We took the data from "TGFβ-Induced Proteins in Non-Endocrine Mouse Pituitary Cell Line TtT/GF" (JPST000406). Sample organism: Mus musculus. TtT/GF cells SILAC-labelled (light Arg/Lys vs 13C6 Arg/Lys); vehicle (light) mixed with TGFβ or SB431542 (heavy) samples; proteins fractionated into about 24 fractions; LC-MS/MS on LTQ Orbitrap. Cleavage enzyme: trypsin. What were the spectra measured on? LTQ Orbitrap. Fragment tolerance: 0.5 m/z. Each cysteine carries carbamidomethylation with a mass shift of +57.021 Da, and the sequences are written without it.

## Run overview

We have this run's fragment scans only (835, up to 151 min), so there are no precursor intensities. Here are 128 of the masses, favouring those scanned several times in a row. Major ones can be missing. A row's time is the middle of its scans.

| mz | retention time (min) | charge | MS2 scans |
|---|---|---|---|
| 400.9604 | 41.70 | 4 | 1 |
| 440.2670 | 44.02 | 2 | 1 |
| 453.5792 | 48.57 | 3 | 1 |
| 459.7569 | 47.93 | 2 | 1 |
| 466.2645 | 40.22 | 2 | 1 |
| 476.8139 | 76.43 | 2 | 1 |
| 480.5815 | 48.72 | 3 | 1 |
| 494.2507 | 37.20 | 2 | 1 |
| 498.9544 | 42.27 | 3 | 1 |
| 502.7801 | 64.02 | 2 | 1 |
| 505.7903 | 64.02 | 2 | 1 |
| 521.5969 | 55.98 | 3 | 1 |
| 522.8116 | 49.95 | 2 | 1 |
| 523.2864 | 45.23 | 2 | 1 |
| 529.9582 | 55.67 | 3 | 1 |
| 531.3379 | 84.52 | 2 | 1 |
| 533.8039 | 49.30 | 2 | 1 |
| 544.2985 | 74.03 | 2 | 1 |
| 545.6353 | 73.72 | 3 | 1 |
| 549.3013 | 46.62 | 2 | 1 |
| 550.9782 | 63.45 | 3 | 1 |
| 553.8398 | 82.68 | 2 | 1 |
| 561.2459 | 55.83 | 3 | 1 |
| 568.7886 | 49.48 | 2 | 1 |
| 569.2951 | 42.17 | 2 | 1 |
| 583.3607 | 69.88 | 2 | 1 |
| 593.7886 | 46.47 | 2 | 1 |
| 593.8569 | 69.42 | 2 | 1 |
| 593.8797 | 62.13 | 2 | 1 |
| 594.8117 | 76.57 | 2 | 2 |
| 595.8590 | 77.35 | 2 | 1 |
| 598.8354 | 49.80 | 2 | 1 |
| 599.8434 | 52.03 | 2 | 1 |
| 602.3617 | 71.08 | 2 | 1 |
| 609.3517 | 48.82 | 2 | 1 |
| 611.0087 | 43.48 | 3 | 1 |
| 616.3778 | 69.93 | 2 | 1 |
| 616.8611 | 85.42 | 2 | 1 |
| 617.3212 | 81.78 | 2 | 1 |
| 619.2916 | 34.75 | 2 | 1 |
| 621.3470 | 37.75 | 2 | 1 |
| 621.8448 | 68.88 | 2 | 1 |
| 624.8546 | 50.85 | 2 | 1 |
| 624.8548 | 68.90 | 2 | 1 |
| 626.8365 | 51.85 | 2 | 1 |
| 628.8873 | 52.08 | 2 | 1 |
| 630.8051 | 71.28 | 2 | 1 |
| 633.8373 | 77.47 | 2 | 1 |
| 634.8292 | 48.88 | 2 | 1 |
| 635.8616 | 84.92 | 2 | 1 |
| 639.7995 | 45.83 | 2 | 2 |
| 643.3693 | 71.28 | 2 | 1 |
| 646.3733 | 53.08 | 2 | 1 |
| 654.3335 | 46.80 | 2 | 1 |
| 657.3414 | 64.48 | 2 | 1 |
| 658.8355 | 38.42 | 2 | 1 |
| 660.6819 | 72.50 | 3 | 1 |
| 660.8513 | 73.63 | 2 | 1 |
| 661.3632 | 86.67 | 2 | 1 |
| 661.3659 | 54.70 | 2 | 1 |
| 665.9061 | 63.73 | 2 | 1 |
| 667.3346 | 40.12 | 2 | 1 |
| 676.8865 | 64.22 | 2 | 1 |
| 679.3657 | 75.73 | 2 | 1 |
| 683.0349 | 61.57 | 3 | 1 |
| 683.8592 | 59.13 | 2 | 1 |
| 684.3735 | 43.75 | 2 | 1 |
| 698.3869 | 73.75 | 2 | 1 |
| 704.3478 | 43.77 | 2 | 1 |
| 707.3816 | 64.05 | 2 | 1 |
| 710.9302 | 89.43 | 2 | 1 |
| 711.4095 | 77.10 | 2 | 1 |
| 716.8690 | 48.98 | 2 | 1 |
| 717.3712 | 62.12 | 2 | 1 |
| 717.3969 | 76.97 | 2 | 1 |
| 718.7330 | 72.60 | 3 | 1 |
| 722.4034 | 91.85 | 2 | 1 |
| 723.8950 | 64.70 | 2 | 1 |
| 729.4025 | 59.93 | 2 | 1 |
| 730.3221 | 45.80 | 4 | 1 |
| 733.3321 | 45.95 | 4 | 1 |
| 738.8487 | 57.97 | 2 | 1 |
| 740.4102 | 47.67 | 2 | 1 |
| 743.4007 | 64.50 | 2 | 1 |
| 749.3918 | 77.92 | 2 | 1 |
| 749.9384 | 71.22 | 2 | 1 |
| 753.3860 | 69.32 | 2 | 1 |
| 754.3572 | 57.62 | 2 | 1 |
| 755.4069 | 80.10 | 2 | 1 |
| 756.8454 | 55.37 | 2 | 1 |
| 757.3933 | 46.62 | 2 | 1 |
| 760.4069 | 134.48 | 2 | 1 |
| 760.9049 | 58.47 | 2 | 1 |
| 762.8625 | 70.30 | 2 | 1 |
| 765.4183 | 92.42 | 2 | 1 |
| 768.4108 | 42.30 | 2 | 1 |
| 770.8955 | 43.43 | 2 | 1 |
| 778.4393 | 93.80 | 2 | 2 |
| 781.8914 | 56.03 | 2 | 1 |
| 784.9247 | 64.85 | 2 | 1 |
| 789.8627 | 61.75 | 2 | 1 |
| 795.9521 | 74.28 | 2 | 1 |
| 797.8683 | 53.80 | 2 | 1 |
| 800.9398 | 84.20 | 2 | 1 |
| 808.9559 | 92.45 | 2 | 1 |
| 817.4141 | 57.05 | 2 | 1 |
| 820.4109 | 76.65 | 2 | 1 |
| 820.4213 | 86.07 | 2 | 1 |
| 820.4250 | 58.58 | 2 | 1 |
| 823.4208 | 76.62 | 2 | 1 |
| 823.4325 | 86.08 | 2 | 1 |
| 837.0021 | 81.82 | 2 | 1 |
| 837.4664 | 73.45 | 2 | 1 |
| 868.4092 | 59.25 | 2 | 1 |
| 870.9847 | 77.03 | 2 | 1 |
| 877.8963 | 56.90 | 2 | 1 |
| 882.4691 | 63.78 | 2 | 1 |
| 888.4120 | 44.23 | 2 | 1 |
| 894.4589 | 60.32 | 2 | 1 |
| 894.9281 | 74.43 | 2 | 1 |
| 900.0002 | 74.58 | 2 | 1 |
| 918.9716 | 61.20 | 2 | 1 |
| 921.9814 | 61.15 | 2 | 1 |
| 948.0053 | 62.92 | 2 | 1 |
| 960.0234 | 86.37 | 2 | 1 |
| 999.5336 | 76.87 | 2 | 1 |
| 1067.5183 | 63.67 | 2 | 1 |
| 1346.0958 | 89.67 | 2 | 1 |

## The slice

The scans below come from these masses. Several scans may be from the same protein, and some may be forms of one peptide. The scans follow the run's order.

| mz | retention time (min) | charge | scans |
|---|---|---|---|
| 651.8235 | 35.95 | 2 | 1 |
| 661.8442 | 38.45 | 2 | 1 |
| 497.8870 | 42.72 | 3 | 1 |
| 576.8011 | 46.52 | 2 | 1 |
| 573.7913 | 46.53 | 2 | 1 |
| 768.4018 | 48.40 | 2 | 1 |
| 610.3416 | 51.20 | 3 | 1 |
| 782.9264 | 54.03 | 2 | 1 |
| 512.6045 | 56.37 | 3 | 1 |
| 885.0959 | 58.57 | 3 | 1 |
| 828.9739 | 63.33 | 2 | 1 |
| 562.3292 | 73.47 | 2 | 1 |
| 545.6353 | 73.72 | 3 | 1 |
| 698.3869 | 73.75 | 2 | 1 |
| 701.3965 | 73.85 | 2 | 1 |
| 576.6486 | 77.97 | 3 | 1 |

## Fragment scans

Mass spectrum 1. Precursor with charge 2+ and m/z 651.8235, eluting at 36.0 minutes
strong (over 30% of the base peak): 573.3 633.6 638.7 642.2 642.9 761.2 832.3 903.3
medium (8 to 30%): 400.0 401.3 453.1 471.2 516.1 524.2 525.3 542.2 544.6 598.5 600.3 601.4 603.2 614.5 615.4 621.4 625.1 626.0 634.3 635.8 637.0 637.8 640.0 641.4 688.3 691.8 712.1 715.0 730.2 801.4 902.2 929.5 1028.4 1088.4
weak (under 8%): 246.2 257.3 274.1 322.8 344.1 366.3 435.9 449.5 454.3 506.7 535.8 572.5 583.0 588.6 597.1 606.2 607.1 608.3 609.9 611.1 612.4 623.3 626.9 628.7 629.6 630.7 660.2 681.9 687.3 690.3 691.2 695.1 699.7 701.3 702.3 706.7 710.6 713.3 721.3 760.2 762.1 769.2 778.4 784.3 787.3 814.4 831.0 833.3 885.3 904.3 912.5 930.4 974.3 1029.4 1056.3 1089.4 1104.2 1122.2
Best hit: LTNAAATSGDGYR[Label:13C(6)] (confident)
Peak annotations:
344.1  y2
516.1  y4
573.3  y5
660.2  y6
761.2  y7
832.3  y8
903.3  y9
974.3  y10
1088.4  y11
544.6  y11++
400.0  b4
471.2  b5
542.2  b6
730.2  b8
787.3  b9
902.2  b10
453.1  b5-H2O
524.2  b6-H2O
769.2  b9-H2O
702.3  a8
642.9  precursor-H2O++
762.1  y7 iso1
833.3  y8 iso1
904.3  y9 iso1
1089.4  y11 iso1

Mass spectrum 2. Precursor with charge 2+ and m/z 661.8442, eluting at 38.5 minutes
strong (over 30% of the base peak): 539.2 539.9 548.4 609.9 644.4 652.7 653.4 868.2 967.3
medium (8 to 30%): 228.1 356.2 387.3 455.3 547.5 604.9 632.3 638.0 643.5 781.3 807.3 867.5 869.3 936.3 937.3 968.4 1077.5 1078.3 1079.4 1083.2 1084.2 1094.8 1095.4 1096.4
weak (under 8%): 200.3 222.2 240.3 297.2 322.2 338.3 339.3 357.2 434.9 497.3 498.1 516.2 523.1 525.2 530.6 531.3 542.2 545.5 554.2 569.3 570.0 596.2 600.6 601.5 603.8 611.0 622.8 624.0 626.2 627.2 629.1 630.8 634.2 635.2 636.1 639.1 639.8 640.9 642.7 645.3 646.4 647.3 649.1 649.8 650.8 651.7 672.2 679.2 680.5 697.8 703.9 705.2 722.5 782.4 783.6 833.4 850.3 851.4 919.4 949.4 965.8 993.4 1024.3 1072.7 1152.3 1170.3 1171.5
Best hit: NIQVSHQEFSK[Label:13C(6)] (confident)
Peak annotations:
387.3  y3
516.2  y4
644.4  y5
781.3  y6
868.2  y7
967.3  y8
1095.4  y9
548.4  y9++
604.9  y10++
228.1  b2
356.2  b3
455.3  b4
542.2  b5
679.2  b6
807.3  b7
936.3  b8
1083.2  b9
626.2  y5-H2O
850.3  y7-H2O
949.4  y8-H2O
1077.5  y9-H2O
1078.3  y9-NH3
539.2  y9-H2O++
525.2  b5-NH3
1152.3  b10-H2O
652.7  precursor-H2O++
357.2  b3 iso1
645.3  y5 iso1
782.4  y6 iso1
869.3  y7 iso1
937.3  b8 iso1
968.4  y8 iso1
1079.4  y9-NH3 iso1
1084.2  b9 iso1
1096.4  y9 iso1

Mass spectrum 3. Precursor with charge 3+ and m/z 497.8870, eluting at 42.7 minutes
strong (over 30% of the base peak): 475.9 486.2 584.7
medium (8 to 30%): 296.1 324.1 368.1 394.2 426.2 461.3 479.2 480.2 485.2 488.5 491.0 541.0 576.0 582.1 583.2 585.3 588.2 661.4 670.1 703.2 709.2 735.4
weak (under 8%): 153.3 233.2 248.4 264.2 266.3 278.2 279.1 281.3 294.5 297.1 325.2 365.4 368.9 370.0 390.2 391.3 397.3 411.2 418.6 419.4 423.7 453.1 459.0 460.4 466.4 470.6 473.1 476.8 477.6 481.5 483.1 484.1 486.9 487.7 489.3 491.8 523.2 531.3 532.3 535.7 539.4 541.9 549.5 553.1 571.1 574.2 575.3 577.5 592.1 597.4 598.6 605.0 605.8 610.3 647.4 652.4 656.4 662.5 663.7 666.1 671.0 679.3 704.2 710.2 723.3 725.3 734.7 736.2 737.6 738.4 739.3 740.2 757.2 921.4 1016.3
Best hit: CYSCGEFGHIQK[Label:13C(6)] (confident)
Peak annotations:
394.2  y3
531.3  y4
588.2  y5
735.4  y6
368.1  y6++
921.4  y8
461.3  y8++
584.7  y10++
324.1  b2
411.2  b3
571.1  b4
757.2  b6
670.1  b11++
661.4  b11-H2O++
296.1  a2
736.2  y6 iso1

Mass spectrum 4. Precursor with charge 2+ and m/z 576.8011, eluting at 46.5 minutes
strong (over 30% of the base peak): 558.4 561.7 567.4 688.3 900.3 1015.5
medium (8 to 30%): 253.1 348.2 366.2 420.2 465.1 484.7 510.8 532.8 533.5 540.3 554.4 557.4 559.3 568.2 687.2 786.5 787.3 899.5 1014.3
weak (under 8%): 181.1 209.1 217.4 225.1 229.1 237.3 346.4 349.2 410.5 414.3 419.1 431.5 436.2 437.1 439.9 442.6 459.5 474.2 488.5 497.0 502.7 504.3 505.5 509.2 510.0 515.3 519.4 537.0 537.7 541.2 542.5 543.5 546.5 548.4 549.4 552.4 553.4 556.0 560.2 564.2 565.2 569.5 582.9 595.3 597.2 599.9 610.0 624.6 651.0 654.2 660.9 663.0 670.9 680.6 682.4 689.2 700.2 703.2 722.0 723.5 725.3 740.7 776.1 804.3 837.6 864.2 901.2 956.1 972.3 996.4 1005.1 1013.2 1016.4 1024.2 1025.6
Best hit: HDLVMNVYR[Label:13C(6)] (confident)
Peak annotations:
181.1  y1
557.4  y4
688.3  y5
900.3  y7
1015.5  y8
253.1  b2
366.2  b3
465.1  b4
972.3  b8
540.3  y4-NH3
348.2  b3-H2O
225.1  a2
567.4  precursor-H2O++
541.2  y4-NH3 iso1
689.2  y5 iso1
901.2  y7 iso1
1016.4  y8 iso1

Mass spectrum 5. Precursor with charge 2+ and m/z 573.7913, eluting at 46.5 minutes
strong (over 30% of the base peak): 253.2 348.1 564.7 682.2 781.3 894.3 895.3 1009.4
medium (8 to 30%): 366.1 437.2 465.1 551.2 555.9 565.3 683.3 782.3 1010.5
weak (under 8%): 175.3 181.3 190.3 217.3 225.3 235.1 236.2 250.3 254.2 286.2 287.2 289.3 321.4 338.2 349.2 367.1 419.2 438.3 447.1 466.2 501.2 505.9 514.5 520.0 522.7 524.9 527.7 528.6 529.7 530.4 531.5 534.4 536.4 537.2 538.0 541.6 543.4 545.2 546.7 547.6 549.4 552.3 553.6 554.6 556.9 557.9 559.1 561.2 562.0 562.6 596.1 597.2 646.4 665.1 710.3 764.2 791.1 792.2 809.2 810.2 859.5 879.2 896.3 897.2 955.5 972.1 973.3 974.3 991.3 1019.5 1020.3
Relative to scan 4, the neutral mass is about 6.02 Da lighter. Recurring here: that scan's b2, b3 and b4. Moved by the same mass: scan 4's y4 to 551.2, y5 to 682.2, y7 to 894.3, y8 to 1009.4.
Best hit: HDLVMNVYR (confident)
Peak annotations:
437.2  y3
551.2  y4
682.2  y5
781.3  y6
894.3  y7
1009.4  y8
253.2  b2
366.1  b3
465.1  b4
596.1  b5
809.2  b7
419.2  y3-H2O
991.3  y8-H2O
235.1  b2-H2O
348.1  b3-H2O
447.1  b4-H2O
564.7  precursor-H2O++
367.1  b3 iso1
438.3  y3 iso1
466.2  b4 iso1
552.3  y4 iso1
597.2  b5 iso1
683.3  y5 iso1
782.3  y6 iso1
810.2  b7 iso1
895.3  y7 iso1
1010.5  y8 iso1

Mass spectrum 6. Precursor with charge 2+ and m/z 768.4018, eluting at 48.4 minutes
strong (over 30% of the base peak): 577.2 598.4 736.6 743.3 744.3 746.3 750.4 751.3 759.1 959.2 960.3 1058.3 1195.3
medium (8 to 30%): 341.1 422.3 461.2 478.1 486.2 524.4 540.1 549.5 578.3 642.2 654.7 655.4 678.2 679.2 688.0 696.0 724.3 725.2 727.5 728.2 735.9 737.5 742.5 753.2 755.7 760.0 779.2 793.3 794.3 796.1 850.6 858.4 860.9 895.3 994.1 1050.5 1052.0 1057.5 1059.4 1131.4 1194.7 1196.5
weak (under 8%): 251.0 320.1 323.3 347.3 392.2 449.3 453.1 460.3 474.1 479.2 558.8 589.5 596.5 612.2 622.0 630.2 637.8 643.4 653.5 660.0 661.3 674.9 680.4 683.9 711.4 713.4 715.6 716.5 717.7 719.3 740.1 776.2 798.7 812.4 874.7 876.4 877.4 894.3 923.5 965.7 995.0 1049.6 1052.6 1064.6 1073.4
Best hit: NLLHVTDTGVGM[Oxidation]TR[Label:13C(6)] (confident)
Peak annotations:
486.2  y4
642.2  y6
743.3  y7
858.4  y8
959.2  y9
1058.3  y10
1195.3  y11
598.4  y11++
654.7  y12++
341.1  b3
478.1  b4
577.2  b5
678.2  b6
793.3  b7
894.3  b8
1050.5  b10
725.2  y7-H2O
461.2  b4-NH3
661.3  b6-NH3
776.2  b7-NH3
876.4  b8-H2O
759.1  precursor-H2O++
479.2  b4 iso1
578.3  b5 iso1
794.3  b7 iso1
960.3  y9 iso1
1059.4  y10 iso1
1196.5  y11 iso1

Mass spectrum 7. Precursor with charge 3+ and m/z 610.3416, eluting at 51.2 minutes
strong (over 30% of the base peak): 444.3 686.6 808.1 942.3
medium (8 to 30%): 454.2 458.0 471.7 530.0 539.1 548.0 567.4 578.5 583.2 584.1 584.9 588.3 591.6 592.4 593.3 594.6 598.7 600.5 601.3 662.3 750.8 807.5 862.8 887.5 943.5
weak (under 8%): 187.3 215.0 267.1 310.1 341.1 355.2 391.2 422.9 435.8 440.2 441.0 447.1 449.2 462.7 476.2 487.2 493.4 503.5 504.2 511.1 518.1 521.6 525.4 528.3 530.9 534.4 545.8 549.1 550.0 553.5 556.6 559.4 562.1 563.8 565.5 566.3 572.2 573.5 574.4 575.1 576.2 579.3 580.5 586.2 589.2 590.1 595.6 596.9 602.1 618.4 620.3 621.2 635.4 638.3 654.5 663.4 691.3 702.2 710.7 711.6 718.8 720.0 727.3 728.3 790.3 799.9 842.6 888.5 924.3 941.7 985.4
Best hit: DVNER[Label:13C(6)]PPQPQASIPLR[Label:13C(6)] (confident)
Peak annotations:
391.2  y3
662.3  y6
887.5  y8
444.3  y8++
686.6  y12++
750.8  y13++
808.1  y14++
539.1  y14+++
215.0  b2
458.0  b4
620.3  b5
942.3  b8
471.7  b8++
548.0  y10-H2O++
888.5  y8 iso1
943.5  b8 iso1

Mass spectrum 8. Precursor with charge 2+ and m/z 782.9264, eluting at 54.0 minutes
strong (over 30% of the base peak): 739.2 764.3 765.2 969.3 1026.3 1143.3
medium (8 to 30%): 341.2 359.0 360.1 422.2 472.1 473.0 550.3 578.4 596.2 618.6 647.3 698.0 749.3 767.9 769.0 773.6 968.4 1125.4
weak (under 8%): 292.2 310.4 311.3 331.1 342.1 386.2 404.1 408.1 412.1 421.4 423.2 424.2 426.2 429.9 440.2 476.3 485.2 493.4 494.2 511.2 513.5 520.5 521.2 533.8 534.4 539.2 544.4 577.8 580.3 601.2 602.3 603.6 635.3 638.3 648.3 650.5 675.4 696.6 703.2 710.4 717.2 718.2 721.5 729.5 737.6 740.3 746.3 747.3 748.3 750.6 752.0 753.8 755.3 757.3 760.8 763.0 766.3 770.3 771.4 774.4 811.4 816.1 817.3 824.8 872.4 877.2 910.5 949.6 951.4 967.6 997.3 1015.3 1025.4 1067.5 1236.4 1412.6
Best hit: GLTGPIGPPGPAGAPGDK[Label:13C(6)] (confident)
Peak annotations:
422.2  y4
550.3  y6
718.2  y8
872.4  y10
969.3  y11
1026.3  y12
1236.4  y14
618.6  y14++
647.3  y15++
698.0  y16++
426.2  b5
539.2  b6
596.2  b7
1015.3  b12
1143.3  b14
1412.6  b17
404.1  y4-H2O
757.3  y9-H2O
951.4  y11-H2O
408.1  b5-H2O
521.2  b6-H2O
578.4  b7-H2O
675.4  b8-H2O
1125.4  b14-H2O
511.2  a6
773.6  precursor-H2O++
423.2  y4 iso1

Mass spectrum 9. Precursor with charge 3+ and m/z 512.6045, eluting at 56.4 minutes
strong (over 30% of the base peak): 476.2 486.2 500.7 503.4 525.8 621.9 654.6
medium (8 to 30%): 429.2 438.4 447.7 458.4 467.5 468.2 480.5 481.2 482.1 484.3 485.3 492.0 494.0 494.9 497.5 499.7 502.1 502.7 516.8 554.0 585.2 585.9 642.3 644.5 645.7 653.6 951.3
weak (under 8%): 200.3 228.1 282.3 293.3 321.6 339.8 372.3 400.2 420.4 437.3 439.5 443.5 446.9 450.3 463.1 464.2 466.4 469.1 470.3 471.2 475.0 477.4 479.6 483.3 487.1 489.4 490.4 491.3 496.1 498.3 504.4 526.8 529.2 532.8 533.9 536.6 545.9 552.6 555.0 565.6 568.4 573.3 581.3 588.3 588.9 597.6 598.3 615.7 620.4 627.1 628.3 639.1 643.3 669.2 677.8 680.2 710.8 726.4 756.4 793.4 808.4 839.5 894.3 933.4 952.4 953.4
Same neutral mass as scan 6, at another charge, but 8 min later. The peaks in common include scan 6's b7, b8, y4, y6 and y12++.
Best hit: NLLHVTDTGVGM[Oxidation]TR[Label:13C(6)] (confident)
Peak annotations:
282.3  y2
429.2  y3
486.2  y4
585.2  y5
642.3  y6
480.5  y9++
654.6  y12++
228.1  b2
793.4  b7
894.3  b8
447.7  b8++
951.3  b9
476.2  b9++
525.8  b10++
554.0  b11++
468.2  y4-H2O
516.8  b10-H2O++
487.1  y4 iso1
643.3  y6 iso1
952.4  b9 iso1

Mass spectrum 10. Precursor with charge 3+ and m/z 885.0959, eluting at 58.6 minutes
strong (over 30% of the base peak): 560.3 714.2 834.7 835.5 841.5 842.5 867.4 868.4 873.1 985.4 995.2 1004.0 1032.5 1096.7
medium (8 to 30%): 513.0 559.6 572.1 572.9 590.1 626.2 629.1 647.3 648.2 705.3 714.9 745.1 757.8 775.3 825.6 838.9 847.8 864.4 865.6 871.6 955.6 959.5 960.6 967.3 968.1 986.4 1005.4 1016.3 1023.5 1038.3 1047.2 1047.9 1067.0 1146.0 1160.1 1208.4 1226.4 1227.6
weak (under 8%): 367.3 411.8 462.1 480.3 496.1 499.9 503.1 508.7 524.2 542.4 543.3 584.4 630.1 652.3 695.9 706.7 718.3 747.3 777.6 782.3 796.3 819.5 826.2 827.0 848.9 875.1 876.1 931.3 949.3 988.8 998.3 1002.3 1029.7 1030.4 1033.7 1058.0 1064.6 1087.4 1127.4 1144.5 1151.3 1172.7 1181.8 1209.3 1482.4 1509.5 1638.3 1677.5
Best hit: GFSGLQGPPGSPGSPGEQGPSGASGPAGPR[Label:13C(6)] (confident)
Peak annotations:
503.1  y5
560.3  y6
718.3  y8
775.3  y9
480.3  y11++
1016.3  y12
508.7  y12++
1144.5  y13
572.9  y13++
714.2  y16++
757.8  y17++
834.7  y19++
955.6  y22++
1032.5  y24++
1096.7  y25++
462.1  b5
590.1  b6
841.5  b9
985.4  b11
1226.4  b14
819.5  b18++
847.8  b19++
1047.2  b24++
1160.1  b27++
705.3  y16-H2O++
1023.5  y24-H2O++
1087.4  y25-H2O++
1208.4  b14-H2O
838.9  b19-H2O++
1038.3  b24-H2O++
1067.0  b25-H2O++
647.3  y7 or b7
959.5  y11 or b22-H2O++
995.2  b23-H2O++ or y23-H2O++
1004.0  y23++ or b23++
986.4  b11 iso1
1209.3  b14-H2O iso1
1227.6  b14 iso1

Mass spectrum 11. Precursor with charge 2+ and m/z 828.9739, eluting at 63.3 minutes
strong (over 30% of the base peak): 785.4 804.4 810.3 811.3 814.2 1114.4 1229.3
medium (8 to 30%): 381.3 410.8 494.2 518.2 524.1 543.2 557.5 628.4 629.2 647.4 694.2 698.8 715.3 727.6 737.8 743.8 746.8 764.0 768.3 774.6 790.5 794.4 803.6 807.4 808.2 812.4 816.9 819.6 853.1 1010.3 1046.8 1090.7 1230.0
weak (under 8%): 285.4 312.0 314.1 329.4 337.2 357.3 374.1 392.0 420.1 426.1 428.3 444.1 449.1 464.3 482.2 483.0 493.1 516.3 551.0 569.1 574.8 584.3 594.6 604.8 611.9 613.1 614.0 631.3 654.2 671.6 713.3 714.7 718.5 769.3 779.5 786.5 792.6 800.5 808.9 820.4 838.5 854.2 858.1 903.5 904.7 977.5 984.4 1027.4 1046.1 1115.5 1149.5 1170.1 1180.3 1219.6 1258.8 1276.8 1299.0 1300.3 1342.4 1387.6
Best hit: VAVSADPNVPNVIVTR[Label:13C(6)] (confident)
Peak annotations:
494.2  y4
804.4  y7
1114.4  y10
557.5  y10++
1229.3  y11
1387.6  y13
694.2  y13++
743.8  y14++
543.2  b6
853.1  b9
819.6  precursor-H2O++
854.2  b9 iso1
1115.5  y10 iso1

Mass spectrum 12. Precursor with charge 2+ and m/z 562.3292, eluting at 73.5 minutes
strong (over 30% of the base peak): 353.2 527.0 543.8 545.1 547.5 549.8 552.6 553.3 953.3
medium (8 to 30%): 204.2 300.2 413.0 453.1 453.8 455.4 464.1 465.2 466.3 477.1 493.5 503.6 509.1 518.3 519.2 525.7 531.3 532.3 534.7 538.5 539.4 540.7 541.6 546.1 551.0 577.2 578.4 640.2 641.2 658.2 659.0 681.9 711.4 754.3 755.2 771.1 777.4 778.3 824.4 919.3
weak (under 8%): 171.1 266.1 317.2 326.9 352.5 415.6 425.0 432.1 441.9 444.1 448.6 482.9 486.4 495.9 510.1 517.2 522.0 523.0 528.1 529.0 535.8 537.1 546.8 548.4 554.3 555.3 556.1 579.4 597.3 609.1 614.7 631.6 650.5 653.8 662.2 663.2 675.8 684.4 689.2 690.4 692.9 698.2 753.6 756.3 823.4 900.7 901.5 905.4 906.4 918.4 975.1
Best hit: AVELNMISLK[Label:13C(6)] (confident)
Peak annotations:
266.1  y2
353.2  y3
466.3  y4
597.3  y5
711.4  y6
824.4  y7
953.3  y8
527.0  y9++
171.1  b2
300.2  b3
658.2  b6
509.1  b5-H2O
640.2  b6-H2O
754.3  b7-NH3
413.0  b4 or y7++
755.2  b7-NH3 iso1

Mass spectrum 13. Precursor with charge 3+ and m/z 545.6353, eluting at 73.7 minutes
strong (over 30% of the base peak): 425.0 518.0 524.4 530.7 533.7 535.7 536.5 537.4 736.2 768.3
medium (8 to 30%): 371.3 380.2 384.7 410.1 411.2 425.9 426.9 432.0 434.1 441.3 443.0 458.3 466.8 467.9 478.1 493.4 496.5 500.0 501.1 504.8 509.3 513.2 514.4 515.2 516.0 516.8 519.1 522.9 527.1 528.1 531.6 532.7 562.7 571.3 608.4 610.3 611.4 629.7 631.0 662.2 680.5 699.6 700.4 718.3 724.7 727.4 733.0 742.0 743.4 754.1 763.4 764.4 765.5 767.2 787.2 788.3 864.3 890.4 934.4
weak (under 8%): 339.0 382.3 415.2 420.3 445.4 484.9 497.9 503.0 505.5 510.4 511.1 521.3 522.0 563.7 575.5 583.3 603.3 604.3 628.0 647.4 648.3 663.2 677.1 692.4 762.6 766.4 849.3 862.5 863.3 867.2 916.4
Best hit: APAVATVGSICDLNLK[Label:13C(6)] (confident)
Peak annotations:
380.2  y3
493.4  y4
608.4  y5
768.3  y6
484.9  y8++
513.2  y9++
410.1  b5
610.3  b7
514.4  b11++
742.0  b15++

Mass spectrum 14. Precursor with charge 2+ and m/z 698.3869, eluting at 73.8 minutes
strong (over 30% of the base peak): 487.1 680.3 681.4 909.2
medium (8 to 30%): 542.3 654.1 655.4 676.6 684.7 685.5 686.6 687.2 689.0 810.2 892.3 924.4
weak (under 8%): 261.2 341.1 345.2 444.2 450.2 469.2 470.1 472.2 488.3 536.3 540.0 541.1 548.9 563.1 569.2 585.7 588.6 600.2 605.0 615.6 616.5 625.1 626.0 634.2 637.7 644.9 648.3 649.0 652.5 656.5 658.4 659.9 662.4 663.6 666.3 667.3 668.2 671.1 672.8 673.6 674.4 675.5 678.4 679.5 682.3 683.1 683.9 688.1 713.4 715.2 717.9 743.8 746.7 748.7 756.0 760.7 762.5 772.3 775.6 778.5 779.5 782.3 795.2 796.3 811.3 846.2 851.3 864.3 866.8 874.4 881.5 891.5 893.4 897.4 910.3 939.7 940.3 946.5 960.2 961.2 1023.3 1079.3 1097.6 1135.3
Best hit: GPAFVNPLIPENK (confident)
Peak annotations:
487.1  y4
600.2  y5
810.2  y7
924.4  y8
1023.3  y9
909.2  b9
1135.3  b11
892.3  b9-NH3
689.0  precursor-H2O++
488.3  y4 iso1
811.3  y7 iso1
893.4  b9-NH3 iso1
910.3  b9 iso1

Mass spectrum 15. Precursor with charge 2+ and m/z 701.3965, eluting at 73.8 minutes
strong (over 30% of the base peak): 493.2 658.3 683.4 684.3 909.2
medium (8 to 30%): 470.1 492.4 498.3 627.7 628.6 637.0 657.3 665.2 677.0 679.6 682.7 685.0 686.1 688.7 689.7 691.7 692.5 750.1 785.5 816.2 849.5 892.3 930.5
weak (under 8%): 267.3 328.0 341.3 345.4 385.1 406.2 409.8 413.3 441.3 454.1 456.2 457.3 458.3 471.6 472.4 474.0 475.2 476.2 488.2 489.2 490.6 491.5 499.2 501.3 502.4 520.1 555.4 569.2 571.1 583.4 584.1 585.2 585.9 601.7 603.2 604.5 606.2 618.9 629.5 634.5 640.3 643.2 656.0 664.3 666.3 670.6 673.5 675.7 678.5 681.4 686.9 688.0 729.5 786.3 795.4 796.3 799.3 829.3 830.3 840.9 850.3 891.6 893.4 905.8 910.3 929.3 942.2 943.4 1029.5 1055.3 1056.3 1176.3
Relative to scan 14, this peptide measures about 6.02 Da heavier. Shared peaks include scan 14's b9. Moved by the same mass: scan 14's y4 to 493.2, y5 to 606.2, y8 to 930.5, y9 to 1029.5.
Best hit: GPAFVNPLIPENK[Label:13C(6)] (confident)
Peak annotations:
493.2  y4
606.2  y5
930.5  y8
1029.5  y9
683.4  b7
909.2  b9
454.1  b5-H2O
569.2  b6-NH3
665.2  b7-H2O
892.3  b9-NH3
692.5  precursor-H2O++
684.3  b7 iso1
893.4  b9-NH3 iso1
910.3  b9 iso1

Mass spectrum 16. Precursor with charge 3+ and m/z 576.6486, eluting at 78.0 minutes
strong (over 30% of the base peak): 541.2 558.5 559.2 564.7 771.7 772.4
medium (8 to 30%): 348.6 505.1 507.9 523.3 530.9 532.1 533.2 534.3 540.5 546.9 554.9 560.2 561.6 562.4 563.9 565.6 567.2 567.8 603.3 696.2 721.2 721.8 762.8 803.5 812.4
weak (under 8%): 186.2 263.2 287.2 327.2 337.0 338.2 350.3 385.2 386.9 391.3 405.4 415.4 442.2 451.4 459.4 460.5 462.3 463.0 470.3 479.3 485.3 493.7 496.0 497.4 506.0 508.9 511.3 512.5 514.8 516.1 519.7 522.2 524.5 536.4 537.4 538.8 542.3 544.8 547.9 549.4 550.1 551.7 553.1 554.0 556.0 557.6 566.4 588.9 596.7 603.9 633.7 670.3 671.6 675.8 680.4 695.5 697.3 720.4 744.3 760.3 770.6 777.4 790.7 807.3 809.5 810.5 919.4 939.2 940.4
Best hit: NATVHPGLELPLMMAK[Label:13C(6)] (confident)
Peak annotations:
696.2  y6
348.6  y6++
809.5  y7
554.9  y10++
721.8  y13++
771.7  y14++
186.2  b2
287.2  b3
523.3  b5
919.4  b9
505.1  b5-H2O
507.9  b10-H2O++
603.3  y11++ or b6-NH3
506.0  b5-H2O iso1
697.3  y6 iso1

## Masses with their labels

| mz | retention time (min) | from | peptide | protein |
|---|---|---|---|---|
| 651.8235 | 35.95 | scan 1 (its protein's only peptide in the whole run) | LTNAAATSGDGYR[Label:13C(6)] | P3h1 (rests on one peptide) |
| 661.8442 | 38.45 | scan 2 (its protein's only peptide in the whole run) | NIQVSHQEFSK[Label:13C(6)] | Pdcd6ip (rests on one peptide) |
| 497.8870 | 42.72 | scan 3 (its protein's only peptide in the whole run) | CYSCGEFGHIQK[Label:13C(6)] | Cnbp (rests on one peptide) |
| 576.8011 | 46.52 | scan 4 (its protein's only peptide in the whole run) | HDLVMNVYR[Label:13C(6)] | Fasn (rests on one peptide) |
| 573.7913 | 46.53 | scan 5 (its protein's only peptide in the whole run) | HDLVMNVYR | Fasn (rests on one peptide) |
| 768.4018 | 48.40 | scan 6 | NLLHVTDTGVGM[Oxidation]TR[Label:13C(6)] | Hsp90b1 |
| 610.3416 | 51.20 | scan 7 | DVNER[Label:13C(6)]PPQPQASIPLR[Label:13C(6)] | Cspg4 |
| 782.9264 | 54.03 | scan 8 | GLTGPIGPPGPAGAPGDK[Label:13C(6)] | Col1a1 |
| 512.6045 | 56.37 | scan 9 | NLLHVTDTGVGM[Oxidation]TR[Label:13C(6)] | Hsp90b1 |
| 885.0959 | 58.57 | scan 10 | GFSGLQGPPGSPGSPGEQGPSGASGPAGPR[Label:13C(6)] | Col1a1 |
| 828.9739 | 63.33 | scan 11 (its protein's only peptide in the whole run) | VAVSADPNVPNVIVTR[Label:13C(6)] | Arhgdia (rests on one peptide) |
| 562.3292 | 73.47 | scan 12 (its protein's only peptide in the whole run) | AVELNMISLK[Label:13C(6)] | Psat1 (rests on one peptide) |
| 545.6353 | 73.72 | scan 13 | APAVATVGSICDLNLK[Label:13C(6)] | Flnb |
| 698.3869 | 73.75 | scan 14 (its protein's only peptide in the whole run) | GPAFVNPLIPENK | Acot9 (rests on one peptide) |
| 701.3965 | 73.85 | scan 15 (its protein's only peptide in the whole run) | GPAFVNPLIPENK[Label:13C(6)] | Acot9 (rests on one peptide) |
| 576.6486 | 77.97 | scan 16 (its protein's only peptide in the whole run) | NATVHPGLELPLMMAK[Label:13C(6)] | Prpsap1 (rests on one peptide) |

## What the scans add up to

- Scans 8 and 10: 2 peptides of Collagen alpha-1(I) chain (Col1a1, P11087). These scans cover residues 753-770 and 1101-1130 of its 1453 residues.